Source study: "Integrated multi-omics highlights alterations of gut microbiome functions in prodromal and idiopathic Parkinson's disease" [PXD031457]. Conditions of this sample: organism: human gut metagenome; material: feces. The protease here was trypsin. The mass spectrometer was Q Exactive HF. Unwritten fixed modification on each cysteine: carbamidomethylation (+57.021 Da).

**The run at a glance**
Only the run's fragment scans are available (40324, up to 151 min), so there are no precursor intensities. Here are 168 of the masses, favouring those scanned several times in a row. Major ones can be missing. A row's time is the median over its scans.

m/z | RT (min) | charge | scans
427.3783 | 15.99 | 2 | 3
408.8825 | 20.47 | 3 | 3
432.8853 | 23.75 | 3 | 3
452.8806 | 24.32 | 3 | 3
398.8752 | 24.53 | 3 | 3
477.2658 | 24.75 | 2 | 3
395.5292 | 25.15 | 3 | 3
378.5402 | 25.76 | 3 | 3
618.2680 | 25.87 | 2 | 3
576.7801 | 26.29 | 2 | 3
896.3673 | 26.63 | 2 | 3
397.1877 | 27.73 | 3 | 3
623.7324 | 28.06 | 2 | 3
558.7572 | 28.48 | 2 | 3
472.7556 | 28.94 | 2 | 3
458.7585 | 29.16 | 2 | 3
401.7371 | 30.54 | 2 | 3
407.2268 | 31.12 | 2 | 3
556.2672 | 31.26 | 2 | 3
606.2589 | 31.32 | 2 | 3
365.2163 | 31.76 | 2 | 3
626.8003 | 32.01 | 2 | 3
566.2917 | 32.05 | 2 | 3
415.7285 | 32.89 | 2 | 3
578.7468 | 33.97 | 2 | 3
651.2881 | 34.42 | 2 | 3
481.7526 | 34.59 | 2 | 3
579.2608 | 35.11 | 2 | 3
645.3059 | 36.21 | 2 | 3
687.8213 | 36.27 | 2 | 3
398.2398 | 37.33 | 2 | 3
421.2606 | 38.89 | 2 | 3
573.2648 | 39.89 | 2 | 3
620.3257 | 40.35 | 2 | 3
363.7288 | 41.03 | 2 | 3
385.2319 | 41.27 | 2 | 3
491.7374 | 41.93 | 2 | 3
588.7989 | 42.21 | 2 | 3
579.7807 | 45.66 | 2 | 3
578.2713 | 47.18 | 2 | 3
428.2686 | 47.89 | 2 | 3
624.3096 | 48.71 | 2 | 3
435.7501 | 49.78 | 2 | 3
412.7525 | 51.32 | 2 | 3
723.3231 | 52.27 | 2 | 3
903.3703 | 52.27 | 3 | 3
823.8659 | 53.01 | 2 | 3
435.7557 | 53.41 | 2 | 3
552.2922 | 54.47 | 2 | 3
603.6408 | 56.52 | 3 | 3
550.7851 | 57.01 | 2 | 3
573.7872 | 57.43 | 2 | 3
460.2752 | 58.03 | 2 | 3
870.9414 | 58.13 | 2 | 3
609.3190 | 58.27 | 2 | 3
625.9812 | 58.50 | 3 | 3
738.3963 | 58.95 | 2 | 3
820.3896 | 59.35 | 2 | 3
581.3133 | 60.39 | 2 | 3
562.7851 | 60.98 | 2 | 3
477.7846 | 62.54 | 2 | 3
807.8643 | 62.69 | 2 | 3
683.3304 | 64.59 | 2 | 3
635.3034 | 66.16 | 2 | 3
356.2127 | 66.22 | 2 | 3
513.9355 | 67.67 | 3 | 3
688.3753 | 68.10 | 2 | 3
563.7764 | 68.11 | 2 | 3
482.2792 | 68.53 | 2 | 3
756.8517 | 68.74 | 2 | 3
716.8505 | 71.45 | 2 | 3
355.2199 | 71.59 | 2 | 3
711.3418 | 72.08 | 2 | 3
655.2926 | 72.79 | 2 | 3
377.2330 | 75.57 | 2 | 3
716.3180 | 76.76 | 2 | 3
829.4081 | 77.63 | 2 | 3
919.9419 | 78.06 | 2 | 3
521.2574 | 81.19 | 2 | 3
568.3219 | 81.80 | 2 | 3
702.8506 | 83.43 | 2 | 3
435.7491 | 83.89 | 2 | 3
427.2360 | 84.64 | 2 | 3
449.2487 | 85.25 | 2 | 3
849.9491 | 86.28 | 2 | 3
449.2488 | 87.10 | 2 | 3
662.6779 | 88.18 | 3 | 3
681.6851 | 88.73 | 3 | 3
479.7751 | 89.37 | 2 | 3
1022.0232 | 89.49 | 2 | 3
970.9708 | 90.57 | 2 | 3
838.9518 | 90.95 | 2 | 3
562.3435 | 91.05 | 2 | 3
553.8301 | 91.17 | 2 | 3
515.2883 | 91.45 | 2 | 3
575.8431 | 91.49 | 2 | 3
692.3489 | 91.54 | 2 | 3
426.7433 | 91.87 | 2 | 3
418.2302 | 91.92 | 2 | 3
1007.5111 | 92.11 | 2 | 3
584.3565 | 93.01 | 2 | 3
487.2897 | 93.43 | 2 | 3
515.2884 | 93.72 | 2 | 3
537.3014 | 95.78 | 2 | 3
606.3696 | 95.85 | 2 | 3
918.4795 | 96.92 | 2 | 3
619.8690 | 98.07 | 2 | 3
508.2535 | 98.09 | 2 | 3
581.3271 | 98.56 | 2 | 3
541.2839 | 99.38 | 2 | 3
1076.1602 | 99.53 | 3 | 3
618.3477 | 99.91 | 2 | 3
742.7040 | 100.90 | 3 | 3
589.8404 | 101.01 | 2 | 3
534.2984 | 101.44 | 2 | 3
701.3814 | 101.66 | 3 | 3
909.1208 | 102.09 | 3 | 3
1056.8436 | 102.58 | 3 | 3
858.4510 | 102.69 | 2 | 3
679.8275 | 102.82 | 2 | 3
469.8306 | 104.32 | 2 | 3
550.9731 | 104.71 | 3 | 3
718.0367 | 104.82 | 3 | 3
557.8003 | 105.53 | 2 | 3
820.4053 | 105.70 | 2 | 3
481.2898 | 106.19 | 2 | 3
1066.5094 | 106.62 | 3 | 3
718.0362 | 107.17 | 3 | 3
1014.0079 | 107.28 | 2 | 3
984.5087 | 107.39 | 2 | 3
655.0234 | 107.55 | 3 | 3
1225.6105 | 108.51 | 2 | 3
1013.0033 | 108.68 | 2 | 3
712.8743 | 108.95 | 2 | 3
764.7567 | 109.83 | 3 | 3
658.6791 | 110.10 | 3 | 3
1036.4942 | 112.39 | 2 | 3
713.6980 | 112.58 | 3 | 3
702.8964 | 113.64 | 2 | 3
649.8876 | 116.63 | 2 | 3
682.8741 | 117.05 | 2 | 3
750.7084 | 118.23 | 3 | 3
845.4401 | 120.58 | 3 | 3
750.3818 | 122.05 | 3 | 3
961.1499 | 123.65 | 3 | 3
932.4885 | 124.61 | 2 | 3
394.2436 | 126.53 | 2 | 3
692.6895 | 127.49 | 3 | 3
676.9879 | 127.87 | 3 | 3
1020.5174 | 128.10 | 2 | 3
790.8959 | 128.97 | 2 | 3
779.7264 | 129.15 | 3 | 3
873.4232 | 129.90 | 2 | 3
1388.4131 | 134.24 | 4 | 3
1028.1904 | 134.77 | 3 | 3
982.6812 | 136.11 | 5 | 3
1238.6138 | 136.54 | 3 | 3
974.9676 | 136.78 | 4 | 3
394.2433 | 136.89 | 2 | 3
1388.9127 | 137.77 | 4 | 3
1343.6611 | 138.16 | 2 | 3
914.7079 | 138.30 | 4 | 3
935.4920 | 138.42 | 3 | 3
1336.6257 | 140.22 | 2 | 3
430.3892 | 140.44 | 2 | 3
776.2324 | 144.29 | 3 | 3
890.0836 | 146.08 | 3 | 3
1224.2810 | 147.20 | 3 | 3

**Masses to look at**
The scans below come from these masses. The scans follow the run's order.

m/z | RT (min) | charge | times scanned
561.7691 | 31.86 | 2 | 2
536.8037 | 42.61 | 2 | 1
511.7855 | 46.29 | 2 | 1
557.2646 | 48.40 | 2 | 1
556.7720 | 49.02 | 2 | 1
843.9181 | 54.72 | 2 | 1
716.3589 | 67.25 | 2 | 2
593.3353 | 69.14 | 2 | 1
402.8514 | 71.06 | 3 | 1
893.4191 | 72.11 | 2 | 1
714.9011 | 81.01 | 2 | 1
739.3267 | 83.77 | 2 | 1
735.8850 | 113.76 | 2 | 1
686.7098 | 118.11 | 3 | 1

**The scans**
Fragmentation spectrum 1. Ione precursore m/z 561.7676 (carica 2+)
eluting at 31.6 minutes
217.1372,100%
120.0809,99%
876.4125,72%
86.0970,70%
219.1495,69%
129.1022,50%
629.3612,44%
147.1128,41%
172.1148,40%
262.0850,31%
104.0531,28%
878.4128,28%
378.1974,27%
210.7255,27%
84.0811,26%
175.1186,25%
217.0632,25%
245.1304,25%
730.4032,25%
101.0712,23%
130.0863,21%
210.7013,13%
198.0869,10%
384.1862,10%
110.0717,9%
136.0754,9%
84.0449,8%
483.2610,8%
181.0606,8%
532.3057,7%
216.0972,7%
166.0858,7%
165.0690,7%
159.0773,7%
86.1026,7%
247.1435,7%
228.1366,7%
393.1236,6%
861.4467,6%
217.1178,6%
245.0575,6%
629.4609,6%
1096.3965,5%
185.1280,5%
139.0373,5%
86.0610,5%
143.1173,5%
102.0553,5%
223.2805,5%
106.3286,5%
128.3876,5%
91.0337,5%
ID: M(+15.99)NMTPSQAVK, 0.99
Annotation: 147.1128 y1 +K; 532.3057 y5; 629.3612 y6 +P; 730.4032 y7 +T; 861.4467 y8 +M; 262.0850 b2 +M(+15.99)N; 393.1236 b3 +M; 129.1022 y1-H2O; 130.0863 y1-NH3; 198.0869 b2-CH4SO; 245.0575 b2-NH3; 84.0449 imm. Q-NH3; 84.0811 imm. K-NH3; 101.0712 imm. Q; 104.0531 imm. M

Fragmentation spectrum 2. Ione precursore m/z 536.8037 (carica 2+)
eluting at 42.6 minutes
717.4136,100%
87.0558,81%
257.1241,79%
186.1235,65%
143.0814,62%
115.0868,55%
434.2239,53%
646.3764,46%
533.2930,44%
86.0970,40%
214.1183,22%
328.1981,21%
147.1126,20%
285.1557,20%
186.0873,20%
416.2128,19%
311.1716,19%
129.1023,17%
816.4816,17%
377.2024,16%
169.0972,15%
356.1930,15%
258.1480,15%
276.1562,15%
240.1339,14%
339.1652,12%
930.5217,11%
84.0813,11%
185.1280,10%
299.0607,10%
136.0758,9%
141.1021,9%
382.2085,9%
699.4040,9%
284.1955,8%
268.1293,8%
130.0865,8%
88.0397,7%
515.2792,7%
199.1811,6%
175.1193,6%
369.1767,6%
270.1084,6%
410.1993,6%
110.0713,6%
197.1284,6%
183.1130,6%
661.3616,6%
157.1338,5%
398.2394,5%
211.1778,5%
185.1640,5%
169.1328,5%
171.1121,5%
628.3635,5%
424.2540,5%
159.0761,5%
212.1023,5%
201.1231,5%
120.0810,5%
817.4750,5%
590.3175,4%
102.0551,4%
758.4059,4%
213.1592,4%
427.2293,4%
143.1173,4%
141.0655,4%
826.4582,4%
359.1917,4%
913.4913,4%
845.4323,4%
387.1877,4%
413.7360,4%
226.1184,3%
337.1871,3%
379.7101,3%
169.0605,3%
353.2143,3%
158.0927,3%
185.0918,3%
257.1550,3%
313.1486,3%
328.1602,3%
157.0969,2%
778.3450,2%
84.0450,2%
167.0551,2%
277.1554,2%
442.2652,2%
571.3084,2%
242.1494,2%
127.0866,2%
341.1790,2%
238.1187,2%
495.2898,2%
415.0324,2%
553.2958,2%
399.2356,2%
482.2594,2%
ID: AANVALVGTEK, 0.99
Annotation: 147.1126 y1 +K; 276.1562 y2 +E; 377.2024 y3 +T; 434.2239 y4 +G; 533.2930 y5 +V; 646.3764 y6 +L; 717.4136 y7 +A; 816.4816 y8 +V; 930.5217 y9 +N; 143.0814 b2 +AA; 257.1241 b3 +N; 356.1930 b4 +V; 427.2293 b5 +A; 129.1023 y1-H2O; 130.0865 y1-NH3; 258.1480 y2-H2O; 359.1917 y3-H2O; 416.2128 y4-H2O; 515.2792 y5-H2O; 628.3635 y6-H2O; 699.4040 y7-H2O; 913.4913 y9-NH3; 339.1652 b4-NH3; 410.1993 b5-NH3; 115.0868 a2; 328.1981 a4; 399.2356 a5; 141.0655 internal-GT-H2O; 143.1173 internal-VA-CO; 157.0969 internal-VG; 157.1338 internal-AL-CO; 158.0927 internal-AN-CO; 159.0761 internal-GT; 171.1121 internal-VA; 185.1280 internal-AL; 185.1640 internal-LV-CO; 186.0873 internal-AN; 186.1235 internal-NV-CO; 213.1592 internal-LV; 214.1183 internal-NV; 284.1955 internal-VAL; 285.1557 internal-ANV; 387.1877 internal-VGTE; 398.2394 internal-NVAL; 84.0450 imm. E-H2O; 84.0813 imm. K-NH3; 86.0970 imm. L/I; 87.0558 imm. N; 102.0551 imm. E; 277.1554 y2 M+1; 817.4750 y8 M+1

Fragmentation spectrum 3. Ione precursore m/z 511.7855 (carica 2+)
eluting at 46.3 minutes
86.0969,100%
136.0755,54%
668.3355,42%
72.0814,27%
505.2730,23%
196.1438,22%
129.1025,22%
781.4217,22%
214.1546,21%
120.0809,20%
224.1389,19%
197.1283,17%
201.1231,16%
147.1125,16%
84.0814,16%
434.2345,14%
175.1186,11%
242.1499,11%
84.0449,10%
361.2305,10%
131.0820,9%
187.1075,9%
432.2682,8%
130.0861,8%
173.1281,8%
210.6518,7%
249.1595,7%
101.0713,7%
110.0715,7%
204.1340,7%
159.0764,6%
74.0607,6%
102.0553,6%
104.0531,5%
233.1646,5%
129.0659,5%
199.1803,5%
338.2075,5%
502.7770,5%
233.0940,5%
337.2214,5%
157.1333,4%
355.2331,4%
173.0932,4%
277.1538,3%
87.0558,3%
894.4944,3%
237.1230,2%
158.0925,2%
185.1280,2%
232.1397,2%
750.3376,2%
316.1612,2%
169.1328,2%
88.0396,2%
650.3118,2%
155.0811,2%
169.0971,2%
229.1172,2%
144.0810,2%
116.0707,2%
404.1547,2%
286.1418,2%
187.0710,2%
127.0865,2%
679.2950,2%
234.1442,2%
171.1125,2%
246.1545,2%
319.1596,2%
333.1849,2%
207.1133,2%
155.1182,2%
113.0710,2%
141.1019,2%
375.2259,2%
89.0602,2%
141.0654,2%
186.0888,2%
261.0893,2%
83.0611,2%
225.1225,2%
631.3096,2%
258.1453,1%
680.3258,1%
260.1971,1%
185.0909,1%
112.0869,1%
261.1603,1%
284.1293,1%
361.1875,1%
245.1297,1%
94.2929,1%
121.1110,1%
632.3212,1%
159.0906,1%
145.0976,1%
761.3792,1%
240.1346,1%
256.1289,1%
ID: QLIYATTGR, 0.99
Annotation: 175.1186 y1 +R; 232.1397 y2 +G; 333.1849 y3 +T; 434.2345 y4 +T; 505.2730 y5 +A; 668.3355 y6 +Y; 781.4217 y7 +I; 894.4944 y8 +L; 242.1499 b2 +QL; 355.2331 b3 +I; 158.0925 y1-NH3; 316.1612 y3-NH3; 224.1389 b2-H2O; 225.1225 b2-NH3; 337.2214 b3-H2O; 338.2075 b3-NH3; 101.0713 a1; 214.1546 a2; 502.7770 prec-H2O 2+; 131.0820 internal-TG-CO; 141.0654 internal-TG-H2O; 145.0976 internal-AT-CO; 155.0811 internal-AT-H2O; 159.0764 internal-TG; 173.0932 internal-AT; 249.1595 internal-IY-CO; 277.1538 internal-IY; 74.0607 imm. T; 84.0449 imm. Q-NH3; 86.0969 imm. L/I; 112.0869 imm. R-NH3; 136.0755 imm. Y

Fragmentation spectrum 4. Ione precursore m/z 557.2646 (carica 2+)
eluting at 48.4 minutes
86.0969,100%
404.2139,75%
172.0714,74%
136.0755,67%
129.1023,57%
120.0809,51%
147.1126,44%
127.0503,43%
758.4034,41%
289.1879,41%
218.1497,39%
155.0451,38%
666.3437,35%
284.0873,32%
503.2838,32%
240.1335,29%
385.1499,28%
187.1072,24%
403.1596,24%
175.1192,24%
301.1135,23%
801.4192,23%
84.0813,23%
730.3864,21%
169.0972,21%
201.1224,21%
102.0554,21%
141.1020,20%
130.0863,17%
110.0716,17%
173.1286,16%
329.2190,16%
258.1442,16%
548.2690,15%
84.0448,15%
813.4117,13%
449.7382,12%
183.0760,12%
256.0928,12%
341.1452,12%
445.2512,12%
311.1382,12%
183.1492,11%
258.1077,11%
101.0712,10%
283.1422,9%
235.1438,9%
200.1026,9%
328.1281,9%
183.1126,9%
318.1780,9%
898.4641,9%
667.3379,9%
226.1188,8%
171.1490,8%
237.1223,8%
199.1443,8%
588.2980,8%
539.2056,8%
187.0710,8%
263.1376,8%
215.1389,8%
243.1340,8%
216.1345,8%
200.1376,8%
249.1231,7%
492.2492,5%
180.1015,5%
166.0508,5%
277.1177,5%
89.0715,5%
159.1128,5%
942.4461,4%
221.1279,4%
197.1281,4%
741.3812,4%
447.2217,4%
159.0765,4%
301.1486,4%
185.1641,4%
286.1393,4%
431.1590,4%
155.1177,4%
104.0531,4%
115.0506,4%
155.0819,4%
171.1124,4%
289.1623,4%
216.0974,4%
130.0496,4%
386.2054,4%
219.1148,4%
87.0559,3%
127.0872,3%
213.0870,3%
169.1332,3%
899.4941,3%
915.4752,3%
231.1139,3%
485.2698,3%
ID: GNEFYVN(+0.98)AAK, 0.99
Annotation: 147.1126 y1 +K; 218.1497 y2 +A; 289.1879 y3 +A; 404.2139 y4 +N(+0.98); 503.2838 y5 +V; 666.3437 y6 +Y; 813.4117 y7 +F; 942.4461 y8 +E; 172.0714 b2 +GN; 301.1135 b3 +E; 129.1023 y1-H2O; 130.0863 y1-NH3; 200.1376 y2-H2O; 201.1224 y2-NH3; 386.2054 y4-H2O; 155.0451 b2-NH3; 284.0873 b3-NH3; 431.1590 b4-NH3; 258.1077 internal-N(+0.98)AA; 286.1393 internal-VN(+0.98)A; 84.0448 imm. E-H2O; 84.0813 imm. K-NH3; 87.0559 imm. N; 102.0554 imm. E; 120.0809 imm. F; 136.0755 imm. Y; 667.3379 y6 M+1

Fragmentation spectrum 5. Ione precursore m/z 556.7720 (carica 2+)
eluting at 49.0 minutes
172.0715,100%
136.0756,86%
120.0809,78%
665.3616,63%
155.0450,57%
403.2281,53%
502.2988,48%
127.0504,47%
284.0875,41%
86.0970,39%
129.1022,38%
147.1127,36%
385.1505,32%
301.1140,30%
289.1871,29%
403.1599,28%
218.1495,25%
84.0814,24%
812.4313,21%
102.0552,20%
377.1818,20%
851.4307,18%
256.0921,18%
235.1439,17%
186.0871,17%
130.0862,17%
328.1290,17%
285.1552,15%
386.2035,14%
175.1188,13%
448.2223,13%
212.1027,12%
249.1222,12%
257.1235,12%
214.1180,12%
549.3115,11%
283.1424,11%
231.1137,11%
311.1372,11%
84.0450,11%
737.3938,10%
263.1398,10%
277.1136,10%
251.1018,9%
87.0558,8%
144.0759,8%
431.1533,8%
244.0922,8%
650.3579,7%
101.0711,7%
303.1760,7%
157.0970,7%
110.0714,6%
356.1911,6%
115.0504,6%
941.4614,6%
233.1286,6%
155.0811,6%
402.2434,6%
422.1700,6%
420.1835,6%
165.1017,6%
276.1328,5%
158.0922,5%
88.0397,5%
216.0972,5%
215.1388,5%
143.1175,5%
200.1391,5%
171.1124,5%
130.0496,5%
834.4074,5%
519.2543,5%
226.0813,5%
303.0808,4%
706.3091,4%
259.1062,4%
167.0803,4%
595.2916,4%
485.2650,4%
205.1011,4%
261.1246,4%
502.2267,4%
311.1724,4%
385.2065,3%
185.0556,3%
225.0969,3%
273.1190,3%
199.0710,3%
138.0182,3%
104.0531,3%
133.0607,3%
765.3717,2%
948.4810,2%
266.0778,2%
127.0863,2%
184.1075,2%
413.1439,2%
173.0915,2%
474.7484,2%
Compared with scan 4, this peptide measures about 0.99 Da lighter. The peaks in common include that scan's b2, b3, y1, y2 and y3. Shifted by that mass: that scan's y4 to 403.2281, y5 to 502.2988, y6 to 665.3616, y7 to 812.4313.
ID: GNEFYVNAAK, 0.99
Annotation: 147.1127 y1 +K; 218.1495 y2 +A; 289.1871 y3 +A; 403.2281 y4 +N; 502.2988 y5 +V; 665.3616 y6 +Y; 812.4313 y7 +F; 172.0715 b2 +GN; 301.1140 b3 +E; 129.1022 y1-H2O; 130.0862 y1-NH3; 200.1391 y2-H2O; 386.2035 y4-NH3; 519.2543 y9-H2O 2+; 155.0450 b2-NH3; 284.0875 b3-NH3; 431.1533 b4-NH3; 144.0759 a2; 273.1190 a3; 158.0922 internal-NA-CO; 186.0871 internal-NA; 214.1180 internal-VN; 216.0972 internal-NE-CO; 226.0813 internal-NE-H2O; 235.1439 internal-YV-CO; 244.0922 internal-NE; 249.1222 internal-EF-CO; 257.1235 internal-NAA; 259.1062 internal-EF-H2O; 263.1398 internal-YV; 277.1136 internal-EF; 283.1424 internal-FY-CO; 285.1552 internal-VNA; 311.1372 internal-FY; 356.1911 internal-VNAA; 377.1818 internal-YVN; 448.2223 internal-YVNA; 84.0450 imm. E-H2O; 84.0814 imm. K-NH3; 87.0558 imm. N; 102.0552 imm. E; 120.0809 imm. F; 136.0756 imm. Y

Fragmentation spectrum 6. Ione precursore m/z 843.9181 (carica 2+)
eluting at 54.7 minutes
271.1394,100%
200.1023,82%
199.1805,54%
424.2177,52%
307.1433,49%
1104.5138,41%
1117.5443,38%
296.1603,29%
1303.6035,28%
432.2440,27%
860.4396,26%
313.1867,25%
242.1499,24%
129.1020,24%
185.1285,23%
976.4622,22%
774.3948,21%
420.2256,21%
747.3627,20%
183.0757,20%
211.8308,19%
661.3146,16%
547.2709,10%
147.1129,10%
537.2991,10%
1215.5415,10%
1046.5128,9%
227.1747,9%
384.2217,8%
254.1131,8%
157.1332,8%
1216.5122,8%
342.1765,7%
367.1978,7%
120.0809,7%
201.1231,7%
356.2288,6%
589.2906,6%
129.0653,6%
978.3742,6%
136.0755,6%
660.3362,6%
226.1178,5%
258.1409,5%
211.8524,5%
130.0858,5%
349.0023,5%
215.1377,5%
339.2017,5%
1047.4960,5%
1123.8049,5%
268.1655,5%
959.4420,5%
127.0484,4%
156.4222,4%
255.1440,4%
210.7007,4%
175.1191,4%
ID: AQALAQGASDLNDGVEK, 0.99
Annotation: 147.1129 y1 +K; 432.2440 y4 +GVE; 547.2709 y5 +D; 661.3146 y6 +N; 774.3948 y7 +L; 976.4622 y9 +SD; 1047.4960 y10 +A; 1104.5138 y11 +G; 1303.6035 y13 +AQ; 200.1023 b2 +AQ; 271.1394 b3 +A; 384.2217 b4 +L; 129.1020 y1-H2O; 130.0858 y1-NH3; 258.1409 y2-H2O; 959.4420 y9-NH3; 1215.5415 y12-NH3; 183.0757 b2-NH3; 254.1131 b3-NH3; 367.1978 b4-NH3; 356.2288 a4; 129.0653 internal-GA; 157.1332 internal-AL-CO; 185.1285 internal-AL; 313.1867 internal-QAL

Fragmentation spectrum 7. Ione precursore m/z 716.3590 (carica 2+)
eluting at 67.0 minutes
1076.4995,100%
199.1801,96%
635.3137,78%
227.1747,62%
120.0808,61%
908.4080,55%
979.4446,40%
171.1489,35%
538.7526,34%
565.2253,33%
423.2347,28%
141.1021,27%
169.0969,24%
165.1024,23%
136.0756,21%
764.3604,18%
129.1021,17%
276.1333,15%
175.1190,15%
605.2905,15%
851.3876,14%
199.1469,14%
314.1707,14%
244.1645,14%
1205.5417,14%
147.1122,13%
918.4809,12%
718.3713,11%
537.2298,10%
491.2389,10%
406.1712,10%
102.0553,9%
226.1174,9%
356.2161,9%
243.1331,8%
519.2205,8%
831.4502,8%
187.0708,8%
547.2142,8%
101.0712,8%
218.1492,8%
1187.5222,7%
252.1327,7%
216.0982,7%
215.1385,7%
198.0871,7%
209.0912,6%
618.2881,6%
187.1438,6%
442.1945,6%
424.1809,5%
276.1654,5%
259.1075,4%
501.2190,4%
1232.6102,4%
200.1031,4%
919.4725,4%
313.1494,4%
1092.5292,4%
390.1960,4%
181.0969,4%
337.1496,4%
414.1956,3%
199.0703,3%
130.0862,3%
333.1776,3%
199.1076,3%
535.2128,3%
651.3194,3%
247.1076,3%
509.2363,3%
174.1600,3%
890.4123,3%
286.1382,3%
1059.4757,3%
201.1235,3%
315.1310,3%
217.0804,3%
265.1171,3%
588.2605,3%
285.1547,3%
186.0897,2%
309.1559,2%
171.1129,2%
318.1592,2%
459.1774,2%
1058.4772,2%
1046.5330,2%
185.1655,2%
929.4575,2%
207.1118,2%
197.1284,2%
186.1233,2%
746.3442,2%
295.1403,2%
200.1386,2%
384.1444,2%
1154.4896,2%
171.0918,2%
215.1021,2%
ID: LLEPAGSEPDFTR, 0.99
Annotation: 175.1190 y1 +R; 276.1654 y2 +T; 423.2347 y3 +F; 635.3137 y5 +PD; 764.3604 y6 +E; 851.3876 y7 +S; 908.4080 y8 +G; 979.4446 y9 +A; 1076.4995 y10 +P; 538.7526 y10 2+; 1205.5417 y11 +E; 227.1747 b2 +LL; 356.2161 b3 +E; 618.2881 y5-NH3; 746.3442 y6-H2O; 1059.4757 y10-NH3; 1187.5222 y11-H2O; 199.1801 a2; 141.1021 internal-PA-CO; 169.0969 internal-PA; 198.0871 internal-AGS-H2O; 199.0703 internal-SE-H2O; 215.1385 internal-LE-CO; 216.0982 internal-AGS; 217.0804 internal-SE; 226.1174 internal-PAG; 243.1331 internal-LE; 313.1494 internal-PAGS; 442.1945 internal-PAGSE; 102.0553 imm. E; 120.0808 imm. F

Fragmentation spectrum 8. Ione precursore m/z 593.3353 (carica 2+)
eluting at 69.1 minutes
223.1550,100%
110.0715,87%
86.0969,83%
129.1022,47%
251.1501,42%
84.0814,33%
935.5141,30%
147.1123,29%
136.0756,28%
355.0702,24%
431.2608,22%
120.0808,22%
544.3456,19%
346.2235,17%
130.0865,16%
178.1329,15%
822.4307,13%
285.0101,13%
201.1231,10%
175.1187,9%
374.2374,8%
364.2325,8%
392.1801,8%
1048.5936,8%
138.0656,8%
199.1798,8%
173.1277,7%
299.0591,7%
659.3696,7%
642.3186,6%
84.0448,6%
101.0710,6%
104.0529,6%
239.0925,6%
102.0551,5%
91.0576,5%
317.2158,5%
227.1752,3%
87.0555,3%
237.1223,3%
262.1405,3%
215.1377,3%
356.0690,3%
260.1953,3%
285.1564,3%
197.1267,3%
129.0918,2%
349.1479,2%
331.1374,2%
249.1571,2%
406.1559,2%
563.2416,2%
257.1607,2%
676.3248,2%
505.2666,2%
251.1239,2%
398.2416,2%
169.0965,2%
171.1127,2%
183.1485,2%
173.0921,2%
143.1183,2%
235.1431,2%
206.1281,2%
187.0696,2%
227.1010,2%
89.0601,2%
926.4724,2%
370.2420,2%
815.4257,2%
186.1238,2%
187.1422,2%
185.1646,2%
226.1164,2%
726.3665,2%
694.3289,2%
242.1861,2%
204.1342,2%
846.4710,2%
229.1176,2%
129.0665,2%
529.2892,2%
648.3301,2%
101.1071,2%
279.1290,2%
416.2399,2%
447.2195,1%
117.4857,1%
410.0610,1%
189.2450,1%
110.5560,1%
ID: HIIYDIGGGLK, 0.99
Annotation: 147.1123 y1 +K; 260.1953 y2 +L; 317.2158 y3 +G; 374.2374 y4 +G; 431.2608 y5 +G; 544.3456 y6 +I; 659.3696 y7 +D; 822.4307 y8 +Y; 935.5141 y9 +I; 1048.5936 y10 +I; 251.1501 b2 +HI; 364.2325 b3 +I; 642.3186 b5 +YD; 926.4724 b9; 129.1022 y1-H2O; 130.0865 y1-NH3; 242.1861 y2-H2O; 346.2235 b3-H2O; 223.1550 a2; 143.1183 internal-IG-CO; 171.1127 internal-IG; 199.1798 internal-II-CO; 201.1231 internal-DI-CO; 227.1752 internal-II; 229.1176 internal-DI; 285.1564 internal-IGGG; 392.1801 internal-IYD; 505.2666 internal-IIYD; 84.0814 imm. K-NH3; 86.0969 imm. L/I; 101.1071 imm. K; 110.0715 imm. H; 136.0756 imm. Y

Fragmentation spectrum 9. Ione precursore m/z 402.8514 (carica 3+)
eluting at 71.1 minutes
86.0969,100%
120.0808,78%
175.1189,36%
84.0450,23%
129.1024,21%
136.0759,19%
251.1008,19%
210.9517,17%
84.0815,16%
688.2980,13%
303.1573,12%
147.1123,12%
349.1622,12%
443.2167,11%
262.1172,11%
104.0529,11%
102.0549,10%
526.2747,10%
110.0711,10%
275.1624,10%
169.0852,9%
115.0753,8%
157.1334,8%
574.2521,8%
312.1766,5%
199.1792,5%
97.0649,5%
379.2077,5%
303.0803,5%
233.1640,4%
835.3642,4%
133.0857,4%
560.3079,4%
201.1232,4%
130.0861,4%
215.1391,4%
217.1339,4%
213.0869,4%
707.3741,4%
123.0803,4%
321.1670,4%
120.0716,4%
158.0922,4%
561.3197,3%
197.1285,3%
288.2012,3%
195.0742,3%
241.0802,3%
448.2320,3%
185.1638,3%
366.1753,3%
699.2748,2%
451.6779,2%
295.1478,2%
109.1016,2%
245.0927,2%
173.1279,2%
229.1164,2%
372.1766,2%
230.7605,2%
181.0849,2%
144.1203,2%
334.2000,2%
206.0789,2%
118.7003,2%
ID: EEIFNMMHR, 0.95
Annotation: 175.1189 y1 +R; 312.1766 y2 +H; 443.2167 y3 +M; 574.2521 y4 +M; 688.2980 y5 +N; 835.3642 y6 +F; 372.1766 b3 +EEI; 158.0922 y1-NH3; 295.1478 y2-NH3; 241.0802 b2-H2O; 102.0549 a1; 262.1172 internal-FN; 84.0450 imm. E-H2O; 86.0969 imm. L/I; 104.0529 imm. M; 110.0711 imm. H; 120.0808 imm. F

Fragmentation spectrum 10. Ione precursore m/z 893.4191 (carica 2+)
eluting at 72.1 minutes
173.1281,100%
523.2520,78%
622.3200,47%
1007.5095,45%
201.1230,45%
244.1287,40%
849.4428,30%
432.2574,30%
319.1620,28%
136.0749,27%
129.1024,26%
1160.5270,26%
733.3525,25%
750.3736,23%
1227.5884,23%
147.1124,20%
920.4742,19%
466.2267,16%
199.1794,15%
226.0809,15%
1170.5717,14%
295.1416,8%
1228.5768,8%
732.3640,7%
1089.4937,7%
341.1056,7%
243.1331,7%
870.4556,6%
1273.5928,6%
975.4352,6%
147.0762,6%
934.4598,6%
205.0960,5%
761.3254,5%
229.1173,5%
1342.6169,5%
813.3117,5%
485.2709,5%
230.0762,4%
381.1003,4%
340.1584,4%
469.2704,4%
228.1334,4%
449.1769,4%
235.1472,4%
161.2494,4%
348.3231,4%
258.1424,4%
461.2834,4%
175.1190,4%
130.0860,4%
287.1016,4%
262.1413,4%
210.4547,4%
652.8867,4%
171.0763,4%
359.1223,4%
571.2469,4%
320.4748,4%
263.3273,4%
ID: TVENDGYSAVQVGFGDK, 0.99
Annotation: 147.1124 y1 +K; 262.1413 y2 +D; 319.1620 y3 +G; 466.2267 y4 +F; 523.2520 y5 +G; 622.3200 y6 +V; 750.3736 y7 +Q; 849.4428 y8 +V; 920.4742 y9 +A; 1007.5095 y10 +S; 1170.5717 y11 +Y; 1227.5884 y12 +G; 1342.6169 y13 +D; 201.1230 b2 +TV; 129.1024 y1-H2O; 130.0860 y1-NH3; 244.1287 y2-H2O; 732.3640 y7-H2O; 733.3525 y7-NH3; 173.1281 a2; 205.0960 internal-GF; 228.1334 internal-VQ; 229.1173 internal-VE; 230.0762 internal-ND; 258.1424 internal-SAV; 287.1016 internal-NDG; 341.1056 internal-END-H2O; 359.1223 internal-END; 136.0749 imm. Y; 1228.5768 y12 M+1

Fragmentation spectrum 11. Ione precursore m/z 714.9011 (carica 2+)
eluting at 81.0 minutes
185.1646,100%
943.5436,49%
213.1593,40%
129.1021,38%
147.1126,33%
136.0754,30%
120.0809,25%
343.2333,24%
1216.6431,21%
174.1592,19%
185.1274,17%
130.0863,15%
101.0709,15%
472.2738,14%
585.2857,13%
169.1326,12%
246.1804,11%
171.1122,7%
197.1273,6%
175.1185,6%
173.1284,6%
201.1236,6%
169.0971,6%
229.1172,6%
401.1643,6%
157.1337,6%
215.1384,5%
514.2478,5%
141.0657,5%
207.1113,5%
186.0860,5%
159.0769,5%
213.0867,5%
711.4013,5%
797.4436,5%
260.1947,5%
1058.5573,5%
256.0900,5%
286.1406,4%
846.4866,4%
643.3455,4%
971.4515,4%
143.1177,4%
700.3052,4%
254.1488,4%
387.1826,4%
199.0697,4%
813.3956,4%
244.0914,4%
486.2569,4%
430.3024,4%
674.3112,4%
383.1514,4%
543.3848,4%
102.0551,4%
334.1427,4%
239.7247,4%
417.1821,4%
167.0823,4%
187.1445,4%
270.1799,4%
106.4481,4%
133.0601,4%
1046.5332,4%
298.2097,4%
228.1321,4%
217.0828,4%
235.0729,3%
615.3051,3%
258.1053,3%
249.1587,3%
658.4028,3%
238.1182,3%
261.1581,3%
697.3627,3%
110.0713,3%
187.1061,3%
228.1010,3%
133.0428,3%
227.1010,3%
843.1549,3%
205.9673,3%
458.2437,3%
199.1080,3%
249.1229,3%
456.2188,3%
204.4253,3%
ID: VIGTDPSTDLALVK, 0.99
Annotation: 147.1126 y1 +K; 246.1804 y2 +V; 430.3024 y4 +AL; 543.3848 y5 +L; 658.4028 y6 +D; 846.4866 y8 +ST; 943.5436 y9 +P; 472.2738 y9 2+; 1058.5573 y10 +D; 1216.6431 y12 +GT; 213.1593 b2 +VI; 270.1799 b3 +G; 486.2569 b5 +TD; 129.1021 y1-H2O; 130.0863 y1-NH3; 185.1646 a2; 141.0657 internal-GT-H2O; 143.1177 internal-IG-CO; 157.1337 internal-LA-CO; 159.0769 internal-GT; 171.1122 internal-IG; 185.1274 internal-LA; 199.0697 internal-TD-H2O; 201.1236 internal-DL-CO; 213.0867 internal-DP; 217.0828 internal-TD; 229.1172 internal-DL; 286.1406 internal-PST; 298.2097 internal-LAL; 387.1826 internal-IGTD; 401.1643 internal-TDPS; 514.2478 internal-PSTDL; 585.2857 internal-PSTDLA

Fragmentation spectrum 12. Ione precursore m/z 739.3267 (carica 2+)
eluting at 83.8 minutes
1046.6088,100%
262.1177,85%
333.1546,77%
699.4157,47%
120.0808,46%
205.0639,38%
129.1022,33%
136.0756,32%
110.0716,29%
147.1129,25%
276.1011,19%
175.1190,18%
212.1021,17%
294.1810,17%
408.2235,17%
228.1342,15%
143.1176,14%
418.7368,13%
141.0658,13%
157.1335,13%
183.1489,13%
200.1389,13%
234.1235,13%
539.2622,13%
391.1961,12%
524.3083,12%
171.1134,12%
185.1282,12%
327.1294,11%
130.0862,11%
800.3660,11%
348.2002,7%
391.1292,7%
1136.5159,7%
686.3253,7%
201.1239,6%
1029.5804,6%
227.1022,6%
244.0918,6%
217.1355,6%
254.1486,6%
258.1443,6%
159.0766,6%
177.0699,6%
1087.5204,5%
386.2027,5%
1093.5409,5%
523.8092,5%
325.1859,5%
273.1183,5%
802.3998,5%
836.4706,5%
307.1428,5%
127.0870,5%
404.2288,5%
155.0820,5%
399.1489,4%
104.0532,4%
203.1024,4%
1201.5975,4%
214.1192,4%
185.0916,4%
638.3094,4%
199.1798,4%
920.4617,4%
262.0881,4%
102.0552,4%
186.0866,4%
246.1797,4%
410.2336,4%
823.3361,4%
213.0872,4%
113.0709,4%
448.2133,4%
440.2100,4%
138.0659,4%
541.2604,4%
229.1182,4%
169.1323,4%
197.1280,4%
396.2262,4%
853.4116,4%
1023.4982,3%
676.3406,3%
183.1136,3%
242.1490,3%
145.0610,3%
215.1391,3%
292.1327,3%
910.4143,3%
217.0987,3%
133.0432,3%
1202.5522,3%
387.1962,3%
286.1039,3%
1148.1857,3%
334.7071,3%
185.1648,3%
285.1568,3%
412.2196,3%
ID: M(+15.99)GADTSVNFMNFK, 0.99
Annotation: 147.1129 y1 +K; 294.1810 y2 +F; 408.2235 y3 +N; 539.2622 y4 +M; 686.3253 y5 +F; 800.3660 y6 +N; 1087.5204 y9 +TSV; 1202.5522 y10 +D; 205.0639 b2 +M(+15.99)G; 276.1011 b3 +A; 391.1292 b4 +D; 129.1022 y1-H2O; 130.0862 y1-NH3; 391.1961 y3-NH3; 141.0658 b2-CH4SO; 212.1021 b3-CH4SO; 327.1294 b4-CH4SO; 177.0699 a2; 244.0918 internal-GAD; 448.2133 internal-SVNF; 104.0532 imm. M; 120.0808 imm. F

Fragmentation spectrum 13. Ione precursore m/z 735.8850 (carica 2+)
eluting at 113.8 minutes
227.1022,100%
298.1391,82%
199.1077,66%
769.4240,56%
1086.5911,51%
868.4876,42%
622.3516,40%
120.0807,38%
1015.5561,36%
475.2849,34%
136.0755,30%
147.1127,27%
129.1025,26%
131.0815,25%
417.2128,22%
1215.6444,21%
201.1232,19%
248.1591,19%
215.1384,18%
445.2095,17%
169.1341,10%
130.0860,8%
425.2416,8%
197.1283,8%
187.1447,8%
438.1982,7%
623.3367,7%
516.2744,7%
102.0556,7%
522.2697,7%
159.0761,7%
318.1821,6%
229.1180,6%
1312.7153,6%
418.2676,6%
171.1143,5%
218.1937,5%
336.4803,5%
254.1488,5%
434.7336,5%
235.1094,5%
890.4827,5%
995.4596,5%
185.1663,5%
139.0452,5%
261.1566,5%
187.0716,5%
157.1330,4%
ID: SAPEAFVFFGGLTK, 0.99
Annotation: 147.1127 y1 +K; 248.1591 y2 +T; 418.2676 y4 +GL; 475.2849 y5 +G; 622.3516 y6 +F; 769.4240 y7 +F; 868.4876 y8 +V; 1015.5561 y9 +F; 1086.5911 y10 +A; 1215.6444 y11 +E; 159.0761 b2 +SA; 129.1025 y1-H2O; 130.0860 y1-NH3; 438.1982 b5-H2O; 131.0815 a2; 171.1143 internal-GL; 187.1447 internal-LT-CO; 197.1283 internal-LT-H2O; 199.1077 internal-PE-CO; 215.1384 internal-LT; 227.1022 internal-PE; 298.1391 internal-APE; 318.1821 internal-AFV; 445.2095 internal-PEAF; 102.0556 imm. E; 120.0807 imm. F

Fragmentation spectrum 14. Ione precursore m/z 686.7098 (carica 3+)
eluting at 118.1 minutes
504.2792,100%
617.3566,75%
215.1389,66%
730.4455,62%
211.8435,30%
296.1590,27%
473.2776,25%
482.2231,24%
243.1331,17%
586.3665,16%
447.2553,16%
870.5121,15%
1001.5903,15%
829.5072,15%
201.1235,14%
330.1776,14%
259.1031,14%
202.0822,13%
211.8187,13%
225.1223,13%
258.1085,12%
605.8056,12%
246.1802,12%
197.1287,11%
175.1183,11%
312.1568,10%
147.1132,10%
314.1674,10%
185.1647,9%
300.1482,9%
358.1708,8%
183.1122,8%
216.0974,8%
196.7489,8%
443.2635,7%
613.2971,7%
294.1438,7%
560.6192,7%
ID: ELAADLNTEVTAVLLGSNVK with an M+1 precursor, 0.99
Annotation: 147.1132 y1 +K; 246.1802 y2 +V; 447.2553 y4 +SN; 504.2792 y5 +G; 617.3566 y6 +L; 730.4455 y7 +L; 829.5072 y8 +V; 1001.5903 y10 +TA; 243.1331 b2 +EL; 314.1674 b3 +A; 225.1223 b2-H2O; 296.1590 b3-H2O; 482.2231 b5-H2O; 215.1389 a2; 183.1122 internal-VT-H2O; 201.1235 internal-VT; 202.0822 internal-SN; 216.0974 internal-NT; 258.1085 internal-AAD; 259.1031 internal-GSN; 358.1708 internal-GSNV

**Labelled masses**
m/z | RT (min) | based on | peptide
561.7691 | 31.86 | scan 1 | M(+15.99)NMTPSQAVK
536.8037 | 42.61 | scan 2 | AANVALVGTEK
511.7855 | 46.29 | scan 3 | QLIYATTGR
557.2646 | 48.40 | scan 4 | GNEFYVN(+0.98)AAK
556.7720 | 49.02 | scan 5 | GNEFYVNAAK
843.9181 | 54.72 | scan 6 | AQALAQGASDLNDGVEK
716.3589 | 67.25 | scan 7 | LLEPAGSEPDFTR
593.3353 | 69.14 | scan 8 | HIIYDIGGGLK
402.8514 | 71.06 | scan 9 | EEIFNMMHR
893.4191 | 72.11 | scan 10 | TVENDGYSAVQVGFGDK
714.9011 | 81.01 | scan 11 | VIGTDPSTDLALVK
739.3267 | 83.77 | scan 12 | M(+15.99)GADTSVNFMNFK
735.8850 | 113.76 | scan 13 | SAPEAFVFFGGLTK
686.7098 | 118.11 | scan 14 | ELAADLNTEVTAVLLGSNVK with an M+1 precursor